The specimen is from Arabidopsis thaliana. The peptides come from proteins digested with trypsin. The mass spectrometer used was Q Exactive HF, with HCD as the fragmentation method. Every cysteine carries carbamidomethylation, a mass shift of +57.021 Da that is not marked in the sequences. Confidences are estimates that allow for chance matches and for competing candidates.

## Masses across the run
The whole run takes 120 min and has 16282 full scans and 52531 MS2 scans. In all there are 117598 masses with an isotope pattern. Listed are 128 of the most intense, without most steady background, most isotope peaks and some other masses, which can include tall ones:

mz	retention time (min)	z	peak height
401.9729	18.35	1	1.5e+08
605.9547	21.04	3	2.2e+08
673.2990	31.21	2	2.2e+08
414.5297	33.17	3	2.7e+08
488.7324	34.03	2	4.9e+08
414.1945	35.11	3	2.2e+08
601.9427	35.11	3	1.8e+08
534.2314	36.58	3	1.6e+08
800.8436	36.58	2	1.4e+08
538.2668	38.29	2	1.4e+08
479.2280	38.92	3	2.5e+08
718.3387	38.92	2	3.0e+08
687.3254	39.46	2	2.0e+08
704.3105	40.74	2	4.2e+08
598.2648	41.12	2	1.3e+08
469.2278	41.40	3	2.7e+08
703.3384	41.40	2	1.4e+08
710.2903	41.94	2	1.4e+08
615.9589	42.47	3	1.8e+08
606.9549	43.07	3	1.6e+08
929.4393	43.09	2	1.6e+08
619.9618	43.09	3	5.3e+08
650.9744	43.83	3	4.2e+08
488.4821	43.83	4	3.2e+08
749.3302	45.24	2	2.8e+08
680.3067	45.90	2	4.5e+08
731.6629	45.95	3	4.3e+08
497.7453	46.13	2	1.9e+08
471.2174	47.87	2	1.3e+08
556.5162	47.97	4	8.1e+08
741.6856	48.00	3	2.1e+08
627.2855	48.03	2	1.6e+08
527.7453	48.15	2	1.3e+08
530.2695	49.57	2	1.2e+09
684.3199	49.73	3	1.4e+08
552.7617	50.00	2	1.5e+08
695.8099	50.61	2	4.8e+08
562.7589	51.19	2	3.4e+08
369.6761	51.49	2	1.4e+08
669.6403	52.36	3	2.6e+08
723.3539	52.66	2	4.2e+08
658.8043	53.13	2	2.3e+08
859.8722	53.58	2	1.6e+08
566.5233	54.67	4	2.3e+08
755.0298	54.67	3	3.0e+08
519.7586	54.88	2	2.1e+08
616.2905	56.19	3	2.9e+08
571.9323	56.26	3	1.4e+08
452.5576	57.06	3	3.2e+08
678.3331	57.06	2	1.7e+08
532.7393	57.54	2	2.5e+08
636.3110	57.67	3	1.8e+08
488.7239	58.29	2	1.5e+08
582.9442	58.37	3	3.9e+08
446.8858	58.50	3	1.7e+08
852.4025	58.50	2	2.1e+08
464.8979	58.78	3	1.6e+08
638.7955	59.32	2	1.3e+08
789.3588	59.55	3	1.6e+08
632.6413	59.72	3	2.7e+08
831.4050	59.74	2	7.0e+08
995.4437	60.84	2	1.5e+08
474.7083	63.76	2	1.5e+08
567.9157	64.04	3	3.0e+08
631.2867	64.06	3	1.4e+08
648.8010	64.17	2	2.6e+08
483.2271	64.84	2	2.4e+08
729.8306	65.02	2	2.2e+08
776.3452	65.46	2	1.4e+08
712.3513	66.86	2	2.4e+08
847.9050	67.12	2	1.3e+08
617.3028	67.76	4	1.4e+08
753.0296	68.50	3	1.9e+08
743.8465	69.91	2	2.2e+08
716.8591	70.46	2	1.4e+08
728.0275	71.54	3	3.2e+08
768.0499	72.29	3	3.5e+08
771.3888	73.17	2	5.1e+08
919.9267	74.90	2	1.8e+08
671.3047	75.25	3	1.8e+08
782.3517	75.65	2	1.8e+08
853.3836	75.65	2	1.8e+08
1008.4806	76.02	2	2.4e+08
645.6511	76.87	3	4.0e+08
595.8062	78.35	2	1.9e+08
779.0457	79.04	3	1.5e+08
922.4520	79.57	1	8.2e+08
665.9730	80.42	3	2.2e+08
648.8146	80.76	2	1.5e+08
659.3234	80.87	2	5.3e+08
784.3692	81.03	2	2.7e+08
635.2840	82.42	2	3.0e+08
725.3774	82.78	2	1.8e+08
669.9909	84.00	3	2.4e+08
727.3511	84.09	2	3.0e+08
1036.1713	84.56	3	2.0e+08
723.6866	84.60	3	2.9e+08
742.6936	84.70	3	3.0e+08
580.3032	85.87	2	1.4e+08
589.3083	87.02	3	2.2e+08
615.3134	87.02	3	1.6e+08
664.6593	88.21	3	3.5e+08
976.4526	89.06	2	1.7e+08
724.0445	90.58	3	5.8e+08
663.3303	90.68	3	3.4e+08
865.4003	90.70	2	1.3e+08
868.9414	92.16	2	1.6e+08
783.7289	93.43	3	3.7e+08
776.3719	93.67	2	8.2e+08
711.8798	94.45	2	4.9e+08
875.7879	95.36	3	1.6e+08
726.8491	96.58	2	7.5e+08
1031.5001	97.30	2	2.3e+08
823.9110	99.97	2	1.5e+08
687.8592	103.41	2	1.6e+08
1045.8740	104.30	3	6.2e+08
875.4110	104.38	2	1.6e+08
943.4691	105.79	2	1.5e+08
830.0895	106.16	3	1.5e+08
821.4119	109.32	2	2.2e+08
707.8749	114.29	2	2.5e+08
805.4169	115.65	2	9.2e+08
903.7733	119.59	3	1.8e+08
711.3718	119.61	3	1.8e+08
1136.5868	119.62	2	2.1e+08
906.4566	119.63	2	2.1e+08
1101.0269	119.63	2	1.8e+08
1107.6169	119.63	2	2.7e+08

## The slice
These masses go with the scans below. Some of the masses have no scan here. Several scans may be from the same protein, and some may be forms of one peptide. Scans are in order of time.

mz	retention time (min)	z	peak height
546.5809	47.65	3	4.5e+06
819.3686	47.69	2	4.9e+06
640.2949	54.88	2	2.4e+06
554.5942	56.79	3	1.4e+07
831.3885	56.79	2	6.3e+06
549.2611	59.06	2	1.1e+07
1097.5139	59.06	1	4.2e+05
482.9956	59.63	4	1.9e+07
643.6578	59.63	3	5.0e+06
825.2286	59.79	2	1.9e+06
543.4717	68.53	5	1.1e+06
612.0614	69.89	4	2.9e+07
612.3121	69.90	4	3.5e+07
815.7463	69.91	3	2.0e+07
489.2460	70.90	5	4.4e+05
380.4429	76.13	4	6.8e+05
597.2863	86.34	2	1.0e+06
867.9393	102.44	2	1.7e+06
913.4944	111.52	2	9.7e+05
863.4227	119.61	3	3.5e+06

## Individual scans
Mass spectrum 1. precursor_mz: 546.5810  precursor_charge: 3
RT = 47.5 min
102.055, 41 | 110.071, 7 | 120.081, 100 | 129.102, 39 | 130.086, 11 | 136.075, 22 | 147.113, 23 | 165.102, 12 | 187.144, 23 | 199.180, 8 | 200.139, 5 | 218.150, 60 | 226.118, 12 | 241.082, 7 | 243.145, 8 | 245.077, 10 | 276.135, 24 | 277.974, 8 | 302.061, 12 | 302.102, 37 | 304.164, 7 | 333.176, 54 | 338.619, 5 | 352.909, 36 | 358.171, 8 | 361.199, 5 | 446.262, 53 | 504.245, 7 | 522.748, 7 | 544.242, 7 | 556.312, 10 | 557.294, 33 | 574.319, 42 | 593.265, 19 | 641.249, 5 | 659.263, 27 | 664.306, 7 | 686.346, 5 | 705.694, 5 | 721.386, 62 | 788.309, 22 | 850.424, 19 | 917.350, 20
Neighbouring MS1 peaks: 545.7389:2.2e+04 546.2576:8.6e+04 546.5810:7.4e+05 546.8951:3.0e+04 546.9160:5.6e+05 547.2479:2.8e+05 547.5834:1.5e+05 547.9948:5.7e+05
Ranked matches:
#1 NKDGEDEEFQIDAK, 99%
Peak assignments:
  102.055 immonium E
  120.081 immonium F
  129.102 y(1)-H2O+
  130.086 y(1)-NH3+
  147.113 y(1)+
  200.139 y(2)-H2O+
  218.150 y(2)+
  226.118 b(2)-NH3+
  243.145 b(2)+
  245.077 int ED
  276.135 int FQ
  333.176 y(3)+
  358.171 b(3)+
  361.199 y(6)++
  446.262 y(4)+
  504.245 int FQID
  544.242 b(5)+
  556.312 y(5)-H2O+
  557.294 y(5)-NH3+
  574.319 y(5)+
  641.249 b(6)-H2O+
  659.263 b(6)+
  721.386 y(6)+
  788.309 b(7)+
  850.424 y(7)+
  917.350 b(8)+

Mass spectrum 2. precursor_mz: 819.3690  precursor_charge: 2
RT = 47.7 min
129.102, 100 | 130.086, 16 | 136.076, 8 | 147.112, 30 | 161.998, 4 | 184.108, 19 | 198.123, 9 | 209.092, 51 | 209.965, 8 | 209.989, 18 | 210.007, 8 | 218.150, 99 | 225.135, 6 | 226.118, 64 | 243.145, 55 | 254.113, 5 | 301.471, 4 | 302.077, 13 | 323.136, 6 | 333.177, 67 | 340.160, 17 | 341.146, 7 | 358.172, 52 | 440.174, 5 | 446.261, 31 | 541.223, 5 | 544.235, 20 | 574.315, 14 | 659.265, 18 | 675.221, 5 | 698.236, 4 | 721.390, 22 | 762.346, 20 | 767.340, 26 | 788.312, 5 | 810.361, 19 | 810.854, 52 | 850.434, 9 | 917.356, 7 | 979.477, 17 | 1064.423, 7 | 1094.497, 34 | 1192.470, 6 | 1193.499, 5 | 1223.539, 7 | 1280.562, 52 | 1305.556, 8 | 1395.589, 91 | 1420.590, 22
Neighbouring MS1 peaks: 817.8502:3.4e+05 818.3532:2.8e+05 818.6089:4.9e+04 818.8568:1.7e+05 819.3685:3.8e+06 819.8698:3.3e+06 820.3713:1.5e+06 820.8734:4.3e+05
Same neutral mass as scan 1, in a different charge state and at about the same time. Shared peaks include that scan's b(8)+, y(1)+, y(2)+, y(3)+, y(4)+, y(5)+, y(6)+ and y(7)+.
Ranked matches:
#1 NKDGEDEEFQIDAK, 99%
Peak assignments:
  129.102 y(1)-H2O+
  130.086 y(1)-NH3+
  147.112 y(1)+
  218.150 y(2)+
  225.135 b(2)-H2O+
  226.118 b(2)-NH3+
  243.145 b(2)+
  333.177 y(3)+
  340.160 b(3)-H2O+
  341.146 b(3)-NH3+
  358.172 b(3)+
  446.261 y(4)+
  544.235 b(5)+
  574.315 y(5)+
  659.265 b(6)+
  721.390 y(6)+
  762.346 y(13)++
  788.312 b(7)+
  810.361 precursor-H2O++
  810.854 precursor-NH3++
  850.434 y(7)+
  917.356 b(8)+
  979.477 y(8)+
  1064.423 b(9)+
  1094.497 y(9)+
  1192.470 b(10)+
  1223.539 y(10)+
  1280.562 y(11)+
  1305.556 b(11)+
  1395.589 y(12)+
  1420.590 b(12)+

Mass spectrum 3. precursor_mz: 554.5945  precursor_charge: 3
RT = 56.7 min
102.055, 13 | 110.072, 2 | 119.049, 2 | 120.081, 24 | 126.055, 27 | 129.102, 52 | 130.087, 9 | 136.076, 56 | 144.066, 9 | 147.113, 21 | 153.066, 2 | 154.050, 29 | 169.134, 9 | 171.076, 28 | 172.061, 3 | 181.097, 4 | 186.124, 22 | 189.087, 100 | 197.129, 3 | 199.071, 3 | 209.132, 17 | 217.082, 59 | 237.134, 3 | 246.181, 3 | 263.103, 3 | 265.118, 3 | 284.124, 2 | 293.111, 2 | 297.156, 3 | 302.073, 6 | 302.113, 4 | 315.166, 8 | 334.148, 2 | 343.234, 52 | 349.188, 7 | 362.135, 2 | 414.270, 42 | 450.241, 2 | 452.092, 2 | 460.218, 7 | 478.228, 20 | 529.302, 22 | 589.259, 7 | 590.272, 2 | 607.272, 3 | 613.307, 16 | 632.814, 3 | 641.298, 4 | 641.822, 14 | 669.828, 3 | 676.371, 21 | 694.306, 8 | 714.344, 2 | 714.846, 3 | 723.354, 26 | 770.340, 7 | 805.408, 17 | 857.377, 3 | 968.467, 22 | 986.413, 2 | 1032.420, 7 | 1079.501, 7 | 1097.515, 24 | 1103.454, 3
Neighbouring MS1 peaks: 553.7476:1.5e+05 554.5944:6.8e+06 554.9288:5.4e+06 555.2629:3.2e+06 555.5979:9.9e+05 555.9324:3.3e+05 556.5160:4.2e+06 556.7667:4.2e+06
Ranked matches:
#1 SEYGKEYEFDAPVK, 99%
Peak assignments:
  102.055 immonium E
  120.081 immonium F
  129.102 y(1)-H2O+
  130.087 y(1)-NH3+
  136.076 immonium Y
  147.113 y(1)+
  169.134 int PV-CO
  186.124 int GK
  189.087 a(2)+
  197.129 int PV
  199.071 b(2)-H2O+
  217.082 b(2)+
  246.181 y(2)+
  263.103 int FD
  265.118 int EY-CO
  284.124 int DAP
  293.111 int EY
  297.156 int GKE-H2O
  315.166 int GKE
  343.234 y(3)+
  349.188 int YGK
  362.135 b(3)-H2O+
  414.270 y(4)+
  478.228 int EYGK
  529.302 y(5)+
  613.307 y(10)++
  632.814 y(11)-H2O++
  641.822 y(11)++
  676.371 y(6)+
  694.306 b(6)+
  714.344 y(12)-H2O++
  714.846 y(12)-NH3++
  723.354 y(12)++
  805.408 y(7)+
  857.377 b(7)+
  968.467 y(8)+
  986.413 b(8)+
  1079.501 y(9)-H2O+
  1097.515 y(9)+

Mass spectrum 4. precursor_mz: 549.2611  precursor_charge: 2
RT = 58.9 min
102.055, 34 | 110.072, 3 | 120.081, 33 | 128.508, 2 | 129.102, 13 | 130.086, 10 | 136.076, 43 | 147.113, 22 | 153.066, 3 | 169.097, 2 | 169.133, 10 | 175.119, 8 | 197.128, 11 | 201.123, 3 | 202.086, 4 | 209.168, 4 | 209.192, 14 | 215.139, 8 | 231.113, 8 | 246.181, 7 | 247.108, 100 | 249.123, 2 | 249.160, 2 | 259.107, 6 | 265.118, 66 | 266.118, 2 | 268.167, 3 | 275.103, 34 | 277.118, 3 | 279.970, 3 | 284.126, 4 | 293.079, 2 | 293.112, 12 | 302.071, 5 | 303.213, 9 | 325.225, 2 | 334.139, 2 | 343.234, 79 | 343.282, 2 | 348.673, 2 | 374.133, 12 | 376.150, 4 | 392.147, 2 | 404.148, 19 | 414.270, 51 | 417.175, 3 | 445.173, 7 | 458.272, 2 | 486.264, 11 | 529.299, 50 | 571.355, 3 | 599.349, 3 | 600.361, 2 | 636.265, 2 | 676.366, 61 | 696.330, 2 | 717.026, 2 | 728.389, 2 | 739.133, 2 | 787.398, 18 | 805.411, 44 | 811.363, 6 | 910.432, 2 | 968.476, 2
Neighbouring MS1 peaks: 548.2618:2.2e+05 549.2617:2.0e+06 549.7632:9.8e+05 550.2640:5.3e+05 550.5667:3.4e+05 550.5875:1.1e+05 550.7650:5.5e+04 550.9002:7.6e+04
Relative to scan 3, the neutral mass is about 564.25 Da lighter. The peaks in common include scan 3's y(1)+, y(2)+, y(3)+, y(4)+, y(5)+, y(6)+, y(7)+ and y(8)+.
Ranked matches:
#1 EYEFDAPVK, 99%
Peak assignments:
  102.055 a(1)+
  120.081 immonium F
  129.102 y(1)-H2O+
  130.086 y(1)-NH3+
  136.076 immonium Y
  147.113 y(1)+
  169.097 int AP
  169.133 int PV-CO
  197.128 int PV
  246.181 y(2)+
  249.123 int EF-CO
  259.107 int EF-H2O
  265.118 a(2)+
  268.167 int APV
  275.103 b(2)-H2O+
  277.118 int EF
  284.126 int DAP
  293.112 b(2)+
  325.225 y(3)-H2O+
  334.139 int FDA
  343.234 y(3)+
  374.133 int EFD-H2O
  392.147 int EFD
  404.148 b(3)-H2O+
  414.270 y(4)+
  529.299 y(5)+
  676.366 y(6)+
  787.398 y(7)-H2O+
  805.411 y(7)+
  968.476 y(8)+

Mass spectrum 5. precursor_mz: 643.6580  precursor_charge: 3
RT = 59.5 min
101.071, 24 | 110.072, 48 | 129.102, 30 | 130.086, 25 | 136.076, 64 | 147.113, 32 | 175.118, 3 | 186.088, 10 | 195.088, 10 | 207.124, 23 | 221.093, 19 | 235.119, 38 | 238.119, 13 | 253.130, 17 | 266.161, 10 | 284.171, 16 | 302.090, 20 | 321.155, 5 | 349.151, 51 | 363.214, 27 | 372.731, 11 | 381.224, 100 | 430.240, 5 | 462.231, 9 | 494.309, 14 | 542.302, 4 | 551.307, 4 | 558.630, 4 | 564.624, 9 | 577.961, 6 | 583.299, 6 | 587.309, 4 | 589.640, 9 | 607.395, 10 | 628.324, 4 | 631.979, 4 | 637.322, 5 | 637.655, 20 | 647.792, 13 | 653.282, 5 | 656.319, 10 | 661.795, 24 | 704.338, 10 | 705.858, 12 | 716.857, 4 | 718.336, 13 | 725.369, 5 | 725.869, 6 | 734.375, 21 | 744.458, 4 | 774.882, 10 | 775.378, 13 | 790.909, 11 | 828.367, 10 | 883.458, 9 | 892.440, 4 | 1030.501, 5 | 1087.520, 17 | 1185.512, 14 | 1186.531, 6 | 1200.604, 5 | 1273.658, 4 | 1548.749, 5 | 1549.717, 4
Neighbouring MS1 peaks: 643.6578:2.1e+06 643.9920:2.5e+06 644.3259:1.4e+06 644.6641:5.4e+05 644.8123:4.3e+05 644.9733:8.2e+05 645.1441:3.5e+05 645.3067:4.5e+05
Ranked matches:
#1 YGQLGHGDLEDHLIPHK, 99%
Peak assignments:
  101.071 immonium Q
  110.072 immonium H
  129.102 y(1)-H2O+
  130.086 y(1)-NH3+
  136.076 immonium Y
  147.113 y(1)+
  186.088 int GQ
  195.088 int GH
  207.124 int PH-CO
  221.093 b(2)+
  235.119 int PH
  266.161 y(2)-H2O+
  284.171 y(2)+
  321.155 a(3)+
  349.151 b(3)+
  363.214 y(3)-H2O+
  372.731 y(6)++
  381.224 y(3)+
  430.240 y(7)++
  462.231 b(4)+
  494.309 y(4)+
  542.302 y(9)-H2O++
  551.307 y(9)++
  607.395 y(5)+
  628.324 y(11)-H2O++
  637.322 y(11)++
  637.655 precursor-H2O+++
  653.282 b(12)-NH3++
  656.319 b(6)+
  661.795 b(12)++
  705.858 y(12)++
  718.336 b(13)++
  725.369 y(13)-H2O++
  725.869 y(13)-NH3++
  734.375 y(13)++
  744.458 y(6)+
  774.882 b(14)++
  775.378 b(14)++ isotope
  790.909 y(14)++
  828.367 b(8)+
  883.458 y(16)++
  1185.512 b(11)+
  1273.658 y(11)+
  1548.749 b(14)+

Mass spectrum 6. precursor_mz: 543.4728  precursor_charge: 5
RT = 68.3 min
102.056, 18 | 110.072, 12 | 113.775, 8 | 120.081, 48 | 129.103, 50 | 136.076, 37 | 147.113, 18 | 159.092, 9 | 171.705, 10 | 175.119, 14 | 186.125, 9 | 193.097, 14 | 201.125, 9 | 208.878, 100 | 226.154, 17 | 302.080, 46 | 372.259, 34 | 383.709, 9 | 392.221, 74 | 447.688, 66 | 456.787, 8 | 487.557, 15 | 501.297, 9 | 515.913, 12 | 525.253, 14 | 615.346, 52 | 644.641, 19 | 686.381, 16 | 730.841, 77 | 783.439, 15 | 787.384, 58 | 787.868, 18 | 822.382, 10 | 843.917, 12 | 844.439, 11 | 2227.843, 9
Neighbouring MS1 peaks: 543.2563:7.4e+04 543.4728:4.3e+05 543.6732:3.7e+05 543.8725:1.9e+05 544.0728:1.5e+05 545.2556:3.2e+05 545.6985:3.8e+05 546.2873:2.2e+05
Ranked matches:
#1 DRNLWHLSHEGDLLEDPANEPKK, 90%
Peak assignments:
  102.056 immonium E
  110.072 immonium H
  129.103 y(1)-H2O+
  147.113 y(1)+
  159.092 immonium W
  201.125 int LS
  226.154 int PK
  372.259 y(3)+
  383.709 y(7)-NH3++
  392.221 y(7)++
  487.557 b(12)+++
  501.297 y(4)+
  525.253 b(13)+++
  615.346 y(5)+
  686.381 y(6)+
  730.841 b(12)++
  783.439 y(7)+
  787.384 b(13)++
  843.917 b(14)++

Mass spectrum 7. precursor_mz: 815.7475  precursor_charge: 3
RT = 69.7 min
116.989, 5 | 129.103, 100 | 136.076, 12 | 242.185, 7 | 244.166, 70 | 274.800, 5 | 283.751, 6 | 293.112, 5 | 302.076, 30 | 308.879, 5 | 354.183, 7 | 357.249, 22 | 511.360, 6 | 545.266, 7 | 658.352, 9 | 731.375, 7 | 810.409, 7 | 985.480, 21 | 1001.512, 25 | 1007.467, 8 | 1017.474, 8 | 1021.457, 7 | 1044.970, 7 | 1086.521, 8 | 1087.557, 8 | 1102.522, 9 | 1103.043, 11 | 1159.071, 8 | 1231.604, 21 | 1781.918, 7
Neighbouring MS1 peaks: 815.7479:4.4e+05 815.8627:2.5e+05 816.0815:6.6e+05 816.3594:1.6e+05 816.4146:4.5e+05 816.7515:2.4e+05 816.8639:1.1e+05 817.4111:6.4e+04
Ranked matches:
#1 KLGLVDDEDTKTEGETIEDLPK, 99%
Peak assignments:
  129.103 y(1)-H2O+
  242.185 b(2)+
  244.166 y(2)+
  357.249 y(3)+
  511.360 b(5)+
  658.352 b(12)++
  985.480 b(9)+
  1001.512 y(9)+
  1017.474 y(18)++
  1086.521 b(10)+
  1102.522 y(20)++
  1159.071 y(21)++
  1231.604 y(11)+

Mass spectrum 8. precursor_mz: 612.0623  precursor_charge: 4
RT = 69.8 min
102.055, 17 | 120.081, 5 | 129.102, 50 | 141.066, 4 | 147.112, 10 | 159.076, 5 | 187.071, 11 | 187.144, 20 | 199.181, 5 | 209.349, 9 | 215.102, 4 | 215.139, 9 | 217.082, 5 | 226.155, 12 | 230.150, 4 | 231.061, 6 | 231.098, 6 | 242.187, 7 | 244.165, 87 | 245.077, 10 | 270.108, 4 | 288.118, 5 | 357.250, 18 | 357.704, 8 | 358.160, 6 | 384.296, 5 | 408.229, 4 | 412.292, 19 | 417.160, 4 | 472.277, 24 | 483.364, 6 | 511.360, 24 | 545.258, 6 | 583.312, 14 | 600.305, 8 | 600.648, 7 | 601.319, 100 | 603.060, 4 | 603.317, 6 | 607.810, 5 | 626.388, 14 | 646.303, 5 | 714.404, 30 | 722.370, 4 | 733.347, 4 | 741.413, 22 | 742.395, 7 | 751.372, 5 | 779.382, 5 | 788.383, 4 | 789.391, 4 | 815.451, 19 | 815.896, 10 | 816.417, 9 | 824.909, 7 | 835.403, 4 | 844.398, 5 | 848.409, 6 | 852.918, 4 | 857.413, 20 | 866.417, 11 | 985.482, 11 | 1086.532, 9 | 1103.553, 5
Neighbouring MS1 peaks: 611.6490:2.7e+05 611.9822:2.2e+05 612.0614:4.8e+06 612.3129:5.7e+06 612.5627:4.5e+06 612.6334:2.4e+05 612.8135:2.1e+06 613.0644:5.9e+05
The same neutral mass as scan 7, in a different charge state and at about the same time. Recurring here: scan 7's b(2)+, b(5)+, b(9)+, b(10)+, y(2)+ and y(3)+.
Ranked matches:
#1 KLGLVDDEDTKTEGETIEDLPK, 99%
Peak assignments:
  102.055 immonium E
  129.102 y(1)-H2O+
  147.112 y(1)+
  159.076 int EG-CO
  187.071 int EG
  187.144 int TI-CO
  215.102 int VD
  215.139 int TI
  217.082 int DT
  226.155 y(2)-H2O+
  230.150 int TK
  231.061 int DD
  231.098 int TE
  242.187 b(2)+
  244.165 y(2)+
  245.077 int DE
  270.108 int TEG-H2O
  288.118 int TEG
  357.250 y(3)+
  357.704 y(6)++
  358.160 int IED
  384.296 a(4)+
  408.229 y(7)++
  412.292 b(4)+
  417.160 int TEGE
  472.277 y(4)+
  483.364 a(5)+
  511.360 b(5)+
  583.312 y(5)-H2O+
  601.319 y(5)+
  626.388 b(6)+
  714.404 y(6)+
  722.370 y(13)-NH3++
  741.413 b(7)+
  751.372 b(14)++
  779.382 y(14)-H2O++
  788.383 y(14)++
  815.451 y(7)+
  815.896 b(15)++
  844.398 y(15)-NH3++
  852.918 y(15)++
  857.413 b(16)-H2O++
  866.417 b(16)++
  985.482 b(9)+
  1086.532 b(10)+

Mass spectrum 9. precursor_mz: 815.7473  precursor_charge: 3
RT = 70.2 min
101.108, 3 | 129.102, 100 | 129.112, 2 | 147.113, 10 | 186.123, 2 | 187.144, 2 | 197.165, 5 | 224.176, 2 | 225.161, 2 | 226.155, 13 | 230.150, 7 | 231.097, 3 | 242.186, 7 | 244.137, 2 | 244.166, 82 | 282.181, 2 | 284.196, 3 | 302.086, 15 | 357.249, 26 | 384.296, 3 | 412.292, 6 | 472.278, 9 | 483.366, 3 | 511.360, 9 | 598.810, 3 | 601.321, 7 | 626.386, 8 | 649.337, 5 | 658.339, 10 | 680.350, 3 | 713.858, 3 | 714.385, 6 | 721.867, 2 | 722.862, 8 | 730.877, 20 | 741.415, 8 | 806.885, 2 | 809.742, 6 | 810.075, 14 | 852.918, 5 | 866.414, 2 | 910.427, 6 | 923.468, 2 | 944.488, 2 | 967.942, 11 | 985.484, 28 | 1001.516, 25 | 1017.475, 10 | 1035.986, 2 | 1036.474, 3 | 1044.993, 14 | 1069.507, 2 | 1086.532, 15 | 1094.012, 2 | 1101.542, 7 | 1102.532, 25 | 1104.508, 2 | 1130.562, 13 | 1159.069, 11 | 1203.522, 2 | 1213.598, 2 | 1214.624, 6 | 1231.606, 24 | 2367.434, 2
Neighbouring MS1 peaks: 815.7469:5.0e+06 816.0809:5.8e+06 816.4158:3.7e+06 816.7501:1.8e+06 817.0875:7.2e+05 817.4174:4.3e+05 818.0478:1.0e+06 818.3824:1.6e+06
Same neutral mass as scan 8, at another charge and at about the same time. Shared peaks include that scan's b(10)+, b(16)++, y(1)+, y(2)+, y(3)+, y(4)+, y(5)+ and y(15)++.
Ranked matches:
#1 KLGLVDDEDTKTEGETIEDLPK, 99%
Peak assignments:
  101.108 a(1)+
  129.102 y(1)-H2O+
  147.113 y(1)+
  224.176 b(2)-H2O+
  225.161 b(2)-NH3+
  226.155 y(2)-H2O+
  230.150 int TK
  231.097 int TE
  242.186 b(2)+
  244.166 y(2)+
  282.181 b(3)-NH3+
  284.196 int LGL
  357.249 y(3)+
  384.296 a(4)+
  412.292 b(4)+
  472.278 y(4)+
  483.366 a(5)+
  511.360 b(5)+
  598.810 b(11)-H2O++
  601.321 y(5)+
  626.386 b(6)+
  649.337 b(12)-H2O++
  658.339 b(12)++
  680.350 y(12)++
  713.858 b(13)-H2O++
  721.867 y(13)-H2O++
  722.862 b(13)++
  730.877 y(13)++
  741.415 b(7)+
  806.885 b(15)-H2O++
  809.742 precursor-H2O+++
  810.075 precursor-NH3+++
  852.918 y(15)++
  866.414 b(16)++
  910.427 y(16)++
  944.488 y(8)+
  967.942 y(17)++
  985.484 b(9)+
  1001.516 y(9)+
  1017.475 y(18)++
  1035.986 b(19)-H2O++
  1036.474 b(19)-NH3++
  1044.993 b(19)++
  1069.507 b(10)-NH3+
  1086.532 b(10)+
  1094.012 y(20)-NH3++
  1101.542 b(20)++
  1102.532 y(20)++
  1130.562 y(10)+
  1159.069 y(21)++
  1213.598 y(11)-H2O+
  1214.624 b(11)+
  1231.606 y(11)+

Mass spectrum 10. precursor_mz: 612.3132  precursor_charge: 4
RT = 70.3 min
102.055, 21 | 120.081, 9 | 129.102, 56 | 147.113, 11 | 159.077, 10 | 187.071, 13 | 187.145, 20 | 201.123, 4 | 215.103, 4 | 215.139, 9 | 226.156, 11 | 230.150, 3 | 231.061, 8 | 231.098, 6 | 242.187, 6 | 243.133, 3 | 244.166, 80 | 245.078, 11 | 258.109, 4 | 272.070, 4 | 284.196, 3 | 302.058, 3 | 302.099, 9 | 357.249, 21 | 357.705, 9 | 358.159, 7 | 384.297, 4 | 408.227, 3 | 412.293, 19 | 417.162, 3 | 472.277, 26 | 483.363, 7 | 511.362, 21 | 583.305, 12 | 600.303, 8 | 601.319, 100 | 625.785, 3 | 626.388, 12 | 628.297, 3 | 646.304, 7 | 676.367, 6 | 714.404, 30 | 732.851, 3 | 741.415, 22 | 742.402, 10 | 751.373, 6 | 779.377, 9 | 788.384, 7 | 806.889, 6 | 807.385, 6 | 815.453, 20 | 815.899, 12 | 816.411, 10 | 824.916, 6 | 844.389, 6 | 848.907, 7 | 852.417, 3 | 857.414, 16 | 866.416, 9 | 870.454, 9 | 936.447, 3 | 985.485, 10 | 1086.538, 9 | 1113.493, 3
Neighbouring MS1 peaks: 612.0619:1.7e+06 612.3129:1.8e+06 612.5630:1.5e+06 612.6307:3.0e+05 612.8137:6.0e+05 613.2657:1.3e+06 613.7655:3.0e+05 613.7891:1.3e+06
Ranked matches:
#1 KLGLVDDEDTKTEGETIEDLPK at M+1, 99%
Peak assignments:
  102.055 immonium E
  129.102 y(1)-H2O+
  147.113 y(1)+
  159.077 int EG-CO
  187.071 int EG
  187.145 int TI-CO
  215.103 int VD
  215.139 int TI
  226.156 y(2)-H2O+
  230.150 int TK
  231.061 int DD
  231.098 int TE
  242.187 b(2)+
  243.133 int IE
  244.166 y(2)+
  245.078 int DE
  284.196 int LGL
  357.249 y(3)+
  357.705 y(6)++
  358.159 int IED
  384.297 a(4)+
  408.227 y(7)++
  412.293 b(4)+
  417.162 int TEGE
  472.277 y(4)+
  483.363 a(5)+
  511.362 b(5)+
  583.305 y(5)-H2O+
  601.319 y(5)+
  626.388 b(6)+
  714.404 y(6)+
  741.415 b(7)+
  751.373 b(14)++
  788.384 y(14)++
  806.889 b(15)-H2O++
  807.385 b(15)-NH3++
  815.453 y(7)+
  815.899 b(15)++
  857.414 b(16)-H2O++
  866.416 b(16)++
  870.454 b(8)+
  985.485 b(9)+
  1086.538 b(10)+

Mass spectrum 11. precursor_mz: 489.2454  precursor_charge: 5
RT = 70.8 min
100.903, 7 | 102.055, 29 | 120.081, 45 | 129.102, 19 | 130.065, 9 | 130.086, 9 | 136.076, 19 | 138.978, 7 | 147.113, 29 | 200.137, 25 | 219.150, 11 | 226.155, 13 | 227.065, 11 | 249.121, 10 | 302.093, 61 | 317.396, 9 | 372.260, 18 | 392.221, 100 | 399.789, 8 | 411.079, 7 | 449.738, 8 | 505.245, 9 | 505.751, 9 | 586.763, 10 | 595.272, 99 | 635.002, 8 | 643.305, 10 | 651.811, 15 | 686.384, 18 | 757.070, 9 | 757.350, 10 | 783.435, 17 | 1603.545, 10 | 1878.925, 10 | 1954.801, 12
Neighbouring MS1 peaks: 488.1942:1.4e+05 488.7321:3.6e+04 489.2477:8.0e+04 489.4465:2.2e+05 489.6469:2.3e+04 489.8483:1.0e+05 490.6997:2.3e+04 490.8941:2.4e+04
Relative to scan 6, the neutral mass is about 271.14 Da lighter. The peaks in common include that scan's y(1)+, y(3)+, y(6)+, y(7)+ and y(7)++. Moved by the same mass, divided by the ion's charge: scan 6's b(12)++ to 595.272 (b(10)++ here), b(13)++ to 651.811 (b(11)++ here).
Ranked matches:
#1 NLWHLSHEGDLLEDPANEPKK, 90%
Peak assignments:
  102.055 immonium E
  129.102 y(1)-H2O+
  130.086 y(1)-NH3+
  147.113 y(1)+
  200.137 a(2)+
  226.155 int PK
  372.260 y(3)+
  392.221 y(7)++
  449.738 y(8)++
  505.245 y(9)-H2O++
  505.751 y(9)-H2O++ isotope
  586.763 b(10)-NH3++
  595.272 b(10)++
  643.305 b(11)-NH3++
  651.811 b(11)++
  686.384 y(6)+
  783.435 y(7)+

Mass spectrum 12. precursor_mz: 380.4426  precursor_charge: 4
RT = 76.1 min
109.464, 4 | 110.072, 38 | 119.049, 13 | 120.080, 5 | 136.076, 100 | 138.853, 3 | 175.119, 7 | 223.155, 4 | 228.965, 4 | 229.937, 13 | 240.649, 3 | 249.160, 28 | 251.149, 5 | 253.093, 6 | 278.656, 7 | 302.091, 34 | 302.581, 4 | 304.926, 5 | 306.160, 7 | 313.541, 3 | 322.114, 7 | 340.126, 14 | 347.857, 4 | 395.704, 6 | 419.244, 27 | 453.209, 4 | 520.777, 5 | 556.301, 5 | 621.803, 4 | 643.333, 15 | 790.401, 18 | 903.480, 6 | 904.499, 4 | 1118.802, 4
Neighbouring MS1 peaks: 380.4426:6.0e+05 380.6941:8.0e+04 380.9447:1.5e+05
Ranked matches:
#1 YISDHLFSHLMR, 99%
Peak assignments:
  110.072 immonium H
  120.080 immonium F
  136.076 immonium Y
  175.119 y(1)+
  223.155 int HL-CO
  249.160 a(2)+
  251.149 int HL
  253.093 int DH
  278.656 y(4)++
  306.160 y(2)+
  322.114 int SDH-H2O
  340.126 int SDH
  395.704 y(6)++
  419.244 y(3)+
  453.209 int ISDH
  520.777 y(8)++
  556.301 y(4)+
  621.803 y(10)++
  643.333 y(5)+
  790.401 y(6)+
  903.480 y(7)+

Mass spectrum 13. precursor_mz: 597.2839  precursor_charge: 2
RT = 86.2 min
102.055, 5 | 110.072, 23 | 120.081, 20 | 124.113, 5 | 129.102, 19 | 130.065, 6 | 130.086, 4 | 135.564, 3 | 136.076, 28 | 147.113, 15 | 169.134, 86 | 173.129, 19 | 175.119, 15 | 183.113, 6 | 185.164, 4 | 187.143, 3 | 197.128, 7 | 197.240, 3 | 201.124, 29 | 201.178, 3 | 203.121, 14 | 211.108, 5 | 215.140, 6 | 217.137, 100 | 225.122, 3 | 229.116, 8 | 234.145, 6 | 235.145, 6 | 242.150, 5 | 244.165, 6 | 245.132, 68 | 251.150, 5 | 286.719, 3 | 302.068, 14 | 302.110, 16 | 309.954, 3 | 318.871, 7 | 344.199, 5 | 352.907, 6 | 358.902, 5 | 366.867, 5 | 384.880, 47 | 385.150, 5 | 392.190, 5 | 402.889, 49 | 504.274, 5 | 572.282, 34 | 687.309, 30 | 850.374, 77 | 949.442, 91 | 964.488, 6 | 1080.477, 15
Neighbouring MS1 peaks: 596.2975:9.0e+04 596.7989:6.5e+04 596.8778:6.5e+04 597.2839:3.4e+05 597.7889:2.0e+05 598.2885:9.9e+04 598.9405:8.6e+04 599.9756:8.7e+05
Ranked matches:
#1 LMVYDYFSR, 99%
Peak assignments:
  120.081 immonium F
  136.076 immonium Y
  175.119 y(1)+
  217.137 a(2)+
  245.132 b(2)+
  344.199 b(3)+
  392.190 y(3)-NH3+
  572.282 y(4)+
  687.309 y(5)+
  850.374 y(6)+
  949.442 y(7)+
  1080.477 y(8)+

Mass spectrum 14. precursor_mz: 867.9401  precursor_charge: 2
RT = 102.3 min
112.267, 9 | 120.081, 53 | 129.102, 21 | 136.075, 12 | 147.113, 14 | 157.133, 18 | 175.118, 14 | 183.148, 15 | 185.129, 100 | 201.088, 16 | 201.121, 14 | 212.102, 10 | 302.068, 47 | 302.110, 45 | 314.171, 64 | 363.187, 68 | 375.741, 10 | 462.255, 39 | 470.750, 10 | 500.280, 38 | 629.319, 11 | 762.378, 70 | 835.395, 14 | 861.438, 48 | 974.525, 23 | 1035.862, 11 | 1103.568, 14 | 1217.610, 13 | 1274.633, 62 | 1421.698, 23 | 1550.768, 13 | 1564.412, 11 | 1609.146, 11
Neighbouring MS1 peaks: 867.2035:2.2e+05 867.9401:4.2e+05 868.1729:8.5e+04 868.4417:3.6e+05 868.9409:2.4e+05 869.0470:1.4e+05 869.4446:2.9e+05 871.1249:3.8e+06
Ranked matches:
#1 IAEFGNELVNWVSEK, 99%
Peak assignments:
  120.081 immonium F
  129.102 y(1)-H2O+
  147.113 y(1)+
  157.133 a(2)+
  185.129 b(2)+
  201.088 int AE
  314.171 b(3)+
  363.187 y(3)+
  462.255 y(4)+
  629.319 y(11)-NH3++
  762.378 y(6)+
  861.438 y(7)+
  974.525 y(8)+
  1103.568 y(9)+
  1217.610 y(10)+
  1274.633 y(11)+
  1421.698 y(12)+
  1550.768 y(13)+

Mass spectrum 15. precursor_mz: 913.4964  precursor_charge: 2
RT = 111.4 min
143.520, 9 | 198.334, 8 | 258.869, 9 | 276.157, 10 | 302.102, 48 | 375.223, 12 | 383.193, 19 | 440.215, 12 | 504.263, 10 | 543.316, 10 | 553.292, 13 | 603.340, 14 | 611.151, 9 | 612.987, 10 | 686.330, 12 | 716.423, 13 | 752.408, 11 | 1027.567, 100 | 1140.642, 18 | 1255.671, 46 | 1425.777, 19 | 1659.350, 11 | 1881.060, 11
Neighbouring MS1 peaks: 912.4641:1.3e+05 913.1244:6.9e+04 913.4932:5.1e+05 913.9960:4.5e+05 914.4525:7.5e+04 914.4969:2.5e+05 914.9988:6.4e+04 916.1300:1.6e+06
Ranked matches:
#1 LGTEGLDLPDVLVEVEK, 99%
Peak assignments:
  276.157 y(2)+
  375.223 y(3)+
  383.193 b(4)-H2O+
  440.215 b(5)-H2O+
  504.263 y(4)+
  553.292 b(6)-H2O+
  603.340 y(5)+
  686.330 b(7)+
  716.423 y(6)+
  1027.567 y(9)+
  1140.642 y(10)+
  1255.671 y(11)+
  1425.777 y(13)+

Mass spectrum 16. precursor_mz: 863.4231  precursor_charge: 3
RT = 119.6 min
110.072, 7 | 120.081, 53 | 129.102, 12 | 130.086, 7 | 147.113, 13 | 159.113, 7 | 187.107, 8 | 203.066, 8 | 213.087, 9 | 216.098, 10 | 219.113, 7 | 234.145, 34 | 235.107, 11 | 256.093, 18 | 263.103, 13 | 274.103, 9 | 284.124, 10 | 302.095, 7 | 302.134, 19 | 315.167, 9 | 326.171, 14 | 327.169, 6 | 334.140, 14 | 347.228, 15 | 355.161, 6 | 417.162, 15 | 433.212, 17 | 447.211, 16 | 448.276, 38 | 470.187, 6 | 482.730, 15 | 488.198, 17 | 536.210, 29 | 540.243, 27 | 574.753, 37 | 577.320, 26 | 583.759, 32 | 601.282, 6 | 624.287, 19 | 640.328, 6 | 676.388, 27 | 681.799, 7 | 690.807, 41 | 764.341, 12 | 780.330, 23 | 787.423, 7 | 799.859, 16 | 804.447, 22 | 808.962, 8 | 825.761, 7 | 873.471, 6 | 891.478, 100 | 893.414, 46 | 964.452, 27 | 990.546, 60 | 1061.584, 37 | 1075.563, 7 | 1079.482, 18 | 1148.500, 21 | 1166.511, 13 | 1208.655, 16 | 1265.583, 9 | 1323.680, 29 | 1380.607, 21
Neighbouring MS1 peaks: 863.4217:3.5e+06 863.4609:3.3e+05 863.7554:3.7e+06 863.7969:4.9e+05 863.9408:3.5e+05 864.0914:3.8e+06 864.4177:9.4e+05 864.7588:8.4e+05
Ranked matches:
#1 DGPHEPFIADSVDFAVSQVETLSK, 99%
Peak assignments:
  110.072 immonium H
  120.081 immonium F
  129.102 y(1)-H2O+
  130.086 y(1)-NH3+
  147.113 y(1)+
  159.113 int SV-CO
  187.107 int SV
  203.066 int DS
  216.098 int SQ
  219.113 int FA
  234.145 y(2)+
  235.107 int DF-CO
  256.093 int ADS-H2O
  263.103 int DF
  274.103 int ADS
  284.124 int DSV-H2O
  302.134 int DSV
  315.167 int VSQ
  334.140 int DFA
  347.228 y(3)+
  417.162 int DSVD
  447.211 b(8)++
  448.276 y(4)+
  482.730 b(9)++
  536.210 b(5)+
  540.243 b(10)++
  574.753 b(11)-H2O++
  577.320 y(5)+
  583.759 b(11)++
  624.287 b(12)-H2O++
  676.388 y(6)+
  681.799 b(13)-H2O++
  690.807 b(13)++
  764.341 b(14)++
  780.330 b(7)+
  787.423 y(7)-NH3+
  799.859 b(15)++
  804.447 y(7)+
  873.471 y(8)-H2O+
  891.478 y(8)+
  893.414 b(8)+
  964.452 b(9)+
  990.546 y(9)+
  1061.584 y(10)+
  1079.482 b(10)+
  1148.500 b(11)-H2O+
  1166.511 b(11)+
  1208.655 y(11)+
  1265.583 b(12)+
  1323.680 y(12)+
  1380.607 b(13)+

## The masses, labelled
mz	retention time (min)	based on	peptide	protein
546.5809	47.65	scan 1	NKDGEDEEFQIDAK	NSN1
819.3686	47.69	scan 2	NKDGEDEEFQIDAK	NSN1
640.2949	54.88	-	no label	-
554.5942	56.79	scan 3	SEYGKEYEFDAPVK	DEGP9
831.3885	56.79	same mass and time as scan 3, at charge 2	SEYGKEYEFDAPVK	DEGP9
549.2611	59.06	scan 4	EYEFDAPVK	DEGP9
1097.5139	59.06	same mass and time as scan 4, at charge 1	EYEFDAPVK	DEGP9
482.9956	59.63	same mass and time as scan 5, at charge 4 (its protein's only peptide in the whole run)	YGQLGHGDLEDHLIPHK	UVR8 (rests on one peptide)
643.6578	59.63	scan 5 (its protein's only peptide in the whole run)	YGQLGHGDLEDHLIPHK	UVR8 (rests on one peptide)
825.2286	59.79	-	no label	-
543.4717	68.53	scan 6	DRNLWHLSHEGDLLEDPANEPKK	At4g24830
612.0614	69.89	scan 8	KLGLVDDEDTKTEGETIEDLPK	NSN1
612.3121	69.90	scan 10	KLGLVDDEDTKTEGETIEDLPK at M+1	NSN1
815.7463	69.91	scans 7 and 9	KLGLVDDEDTKTEGETIEDLPK	NSN1
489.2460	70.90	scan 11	NLWHLSHEGDLLEDPANEPKK	At4g24830
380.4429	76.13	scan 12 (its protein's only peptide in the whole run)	YISDHLFSHLMR	PP2C68 (rests on one peptide)
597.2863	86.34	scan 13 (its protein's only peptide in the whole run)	LMVYDYFSR	At4g23740 (rests on one peptide)
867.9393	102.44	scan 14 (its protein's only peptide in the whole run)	IAEFGNELVNWVSEK	Alpha/beta-Hydrolases superfamily protein (A0A178VZN4) (rests on one peptide)
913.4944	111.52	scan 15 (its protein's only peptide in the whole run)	LGTEGLDLPDVLVEVEK	Inositol-1,4,5-trisphosphate 5-phosphatase (A0A178V3G5) (rests on one peptide)
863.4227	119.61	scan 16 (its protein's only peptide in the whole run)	DGPHEPFIADSVDFAVSQVETLSK	Maspardin (A0A654FNK2) (rests on one peptide)

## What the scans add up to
- Scans 1, 2, 7, 8, 9 and 10: 2 peptides of Guanine nucleotide-binding protein-like NSN1 (NSN1, Q9M8Z5). These scans cover residues 93-114 and 559-572 of its 582 residues.
- Scans 3 and 4: 2 peptides of Protease Do-like 9 (DEGP9, Q9FL12). These scans cover residues 469-482 of its 592 residues.
- Scans 6 and 11: 2 peptides of Argininosuccinate synthase, chloroplastic (At4g24830, Q9SZX3). These scans cover residues 272-294 of its 494 residues.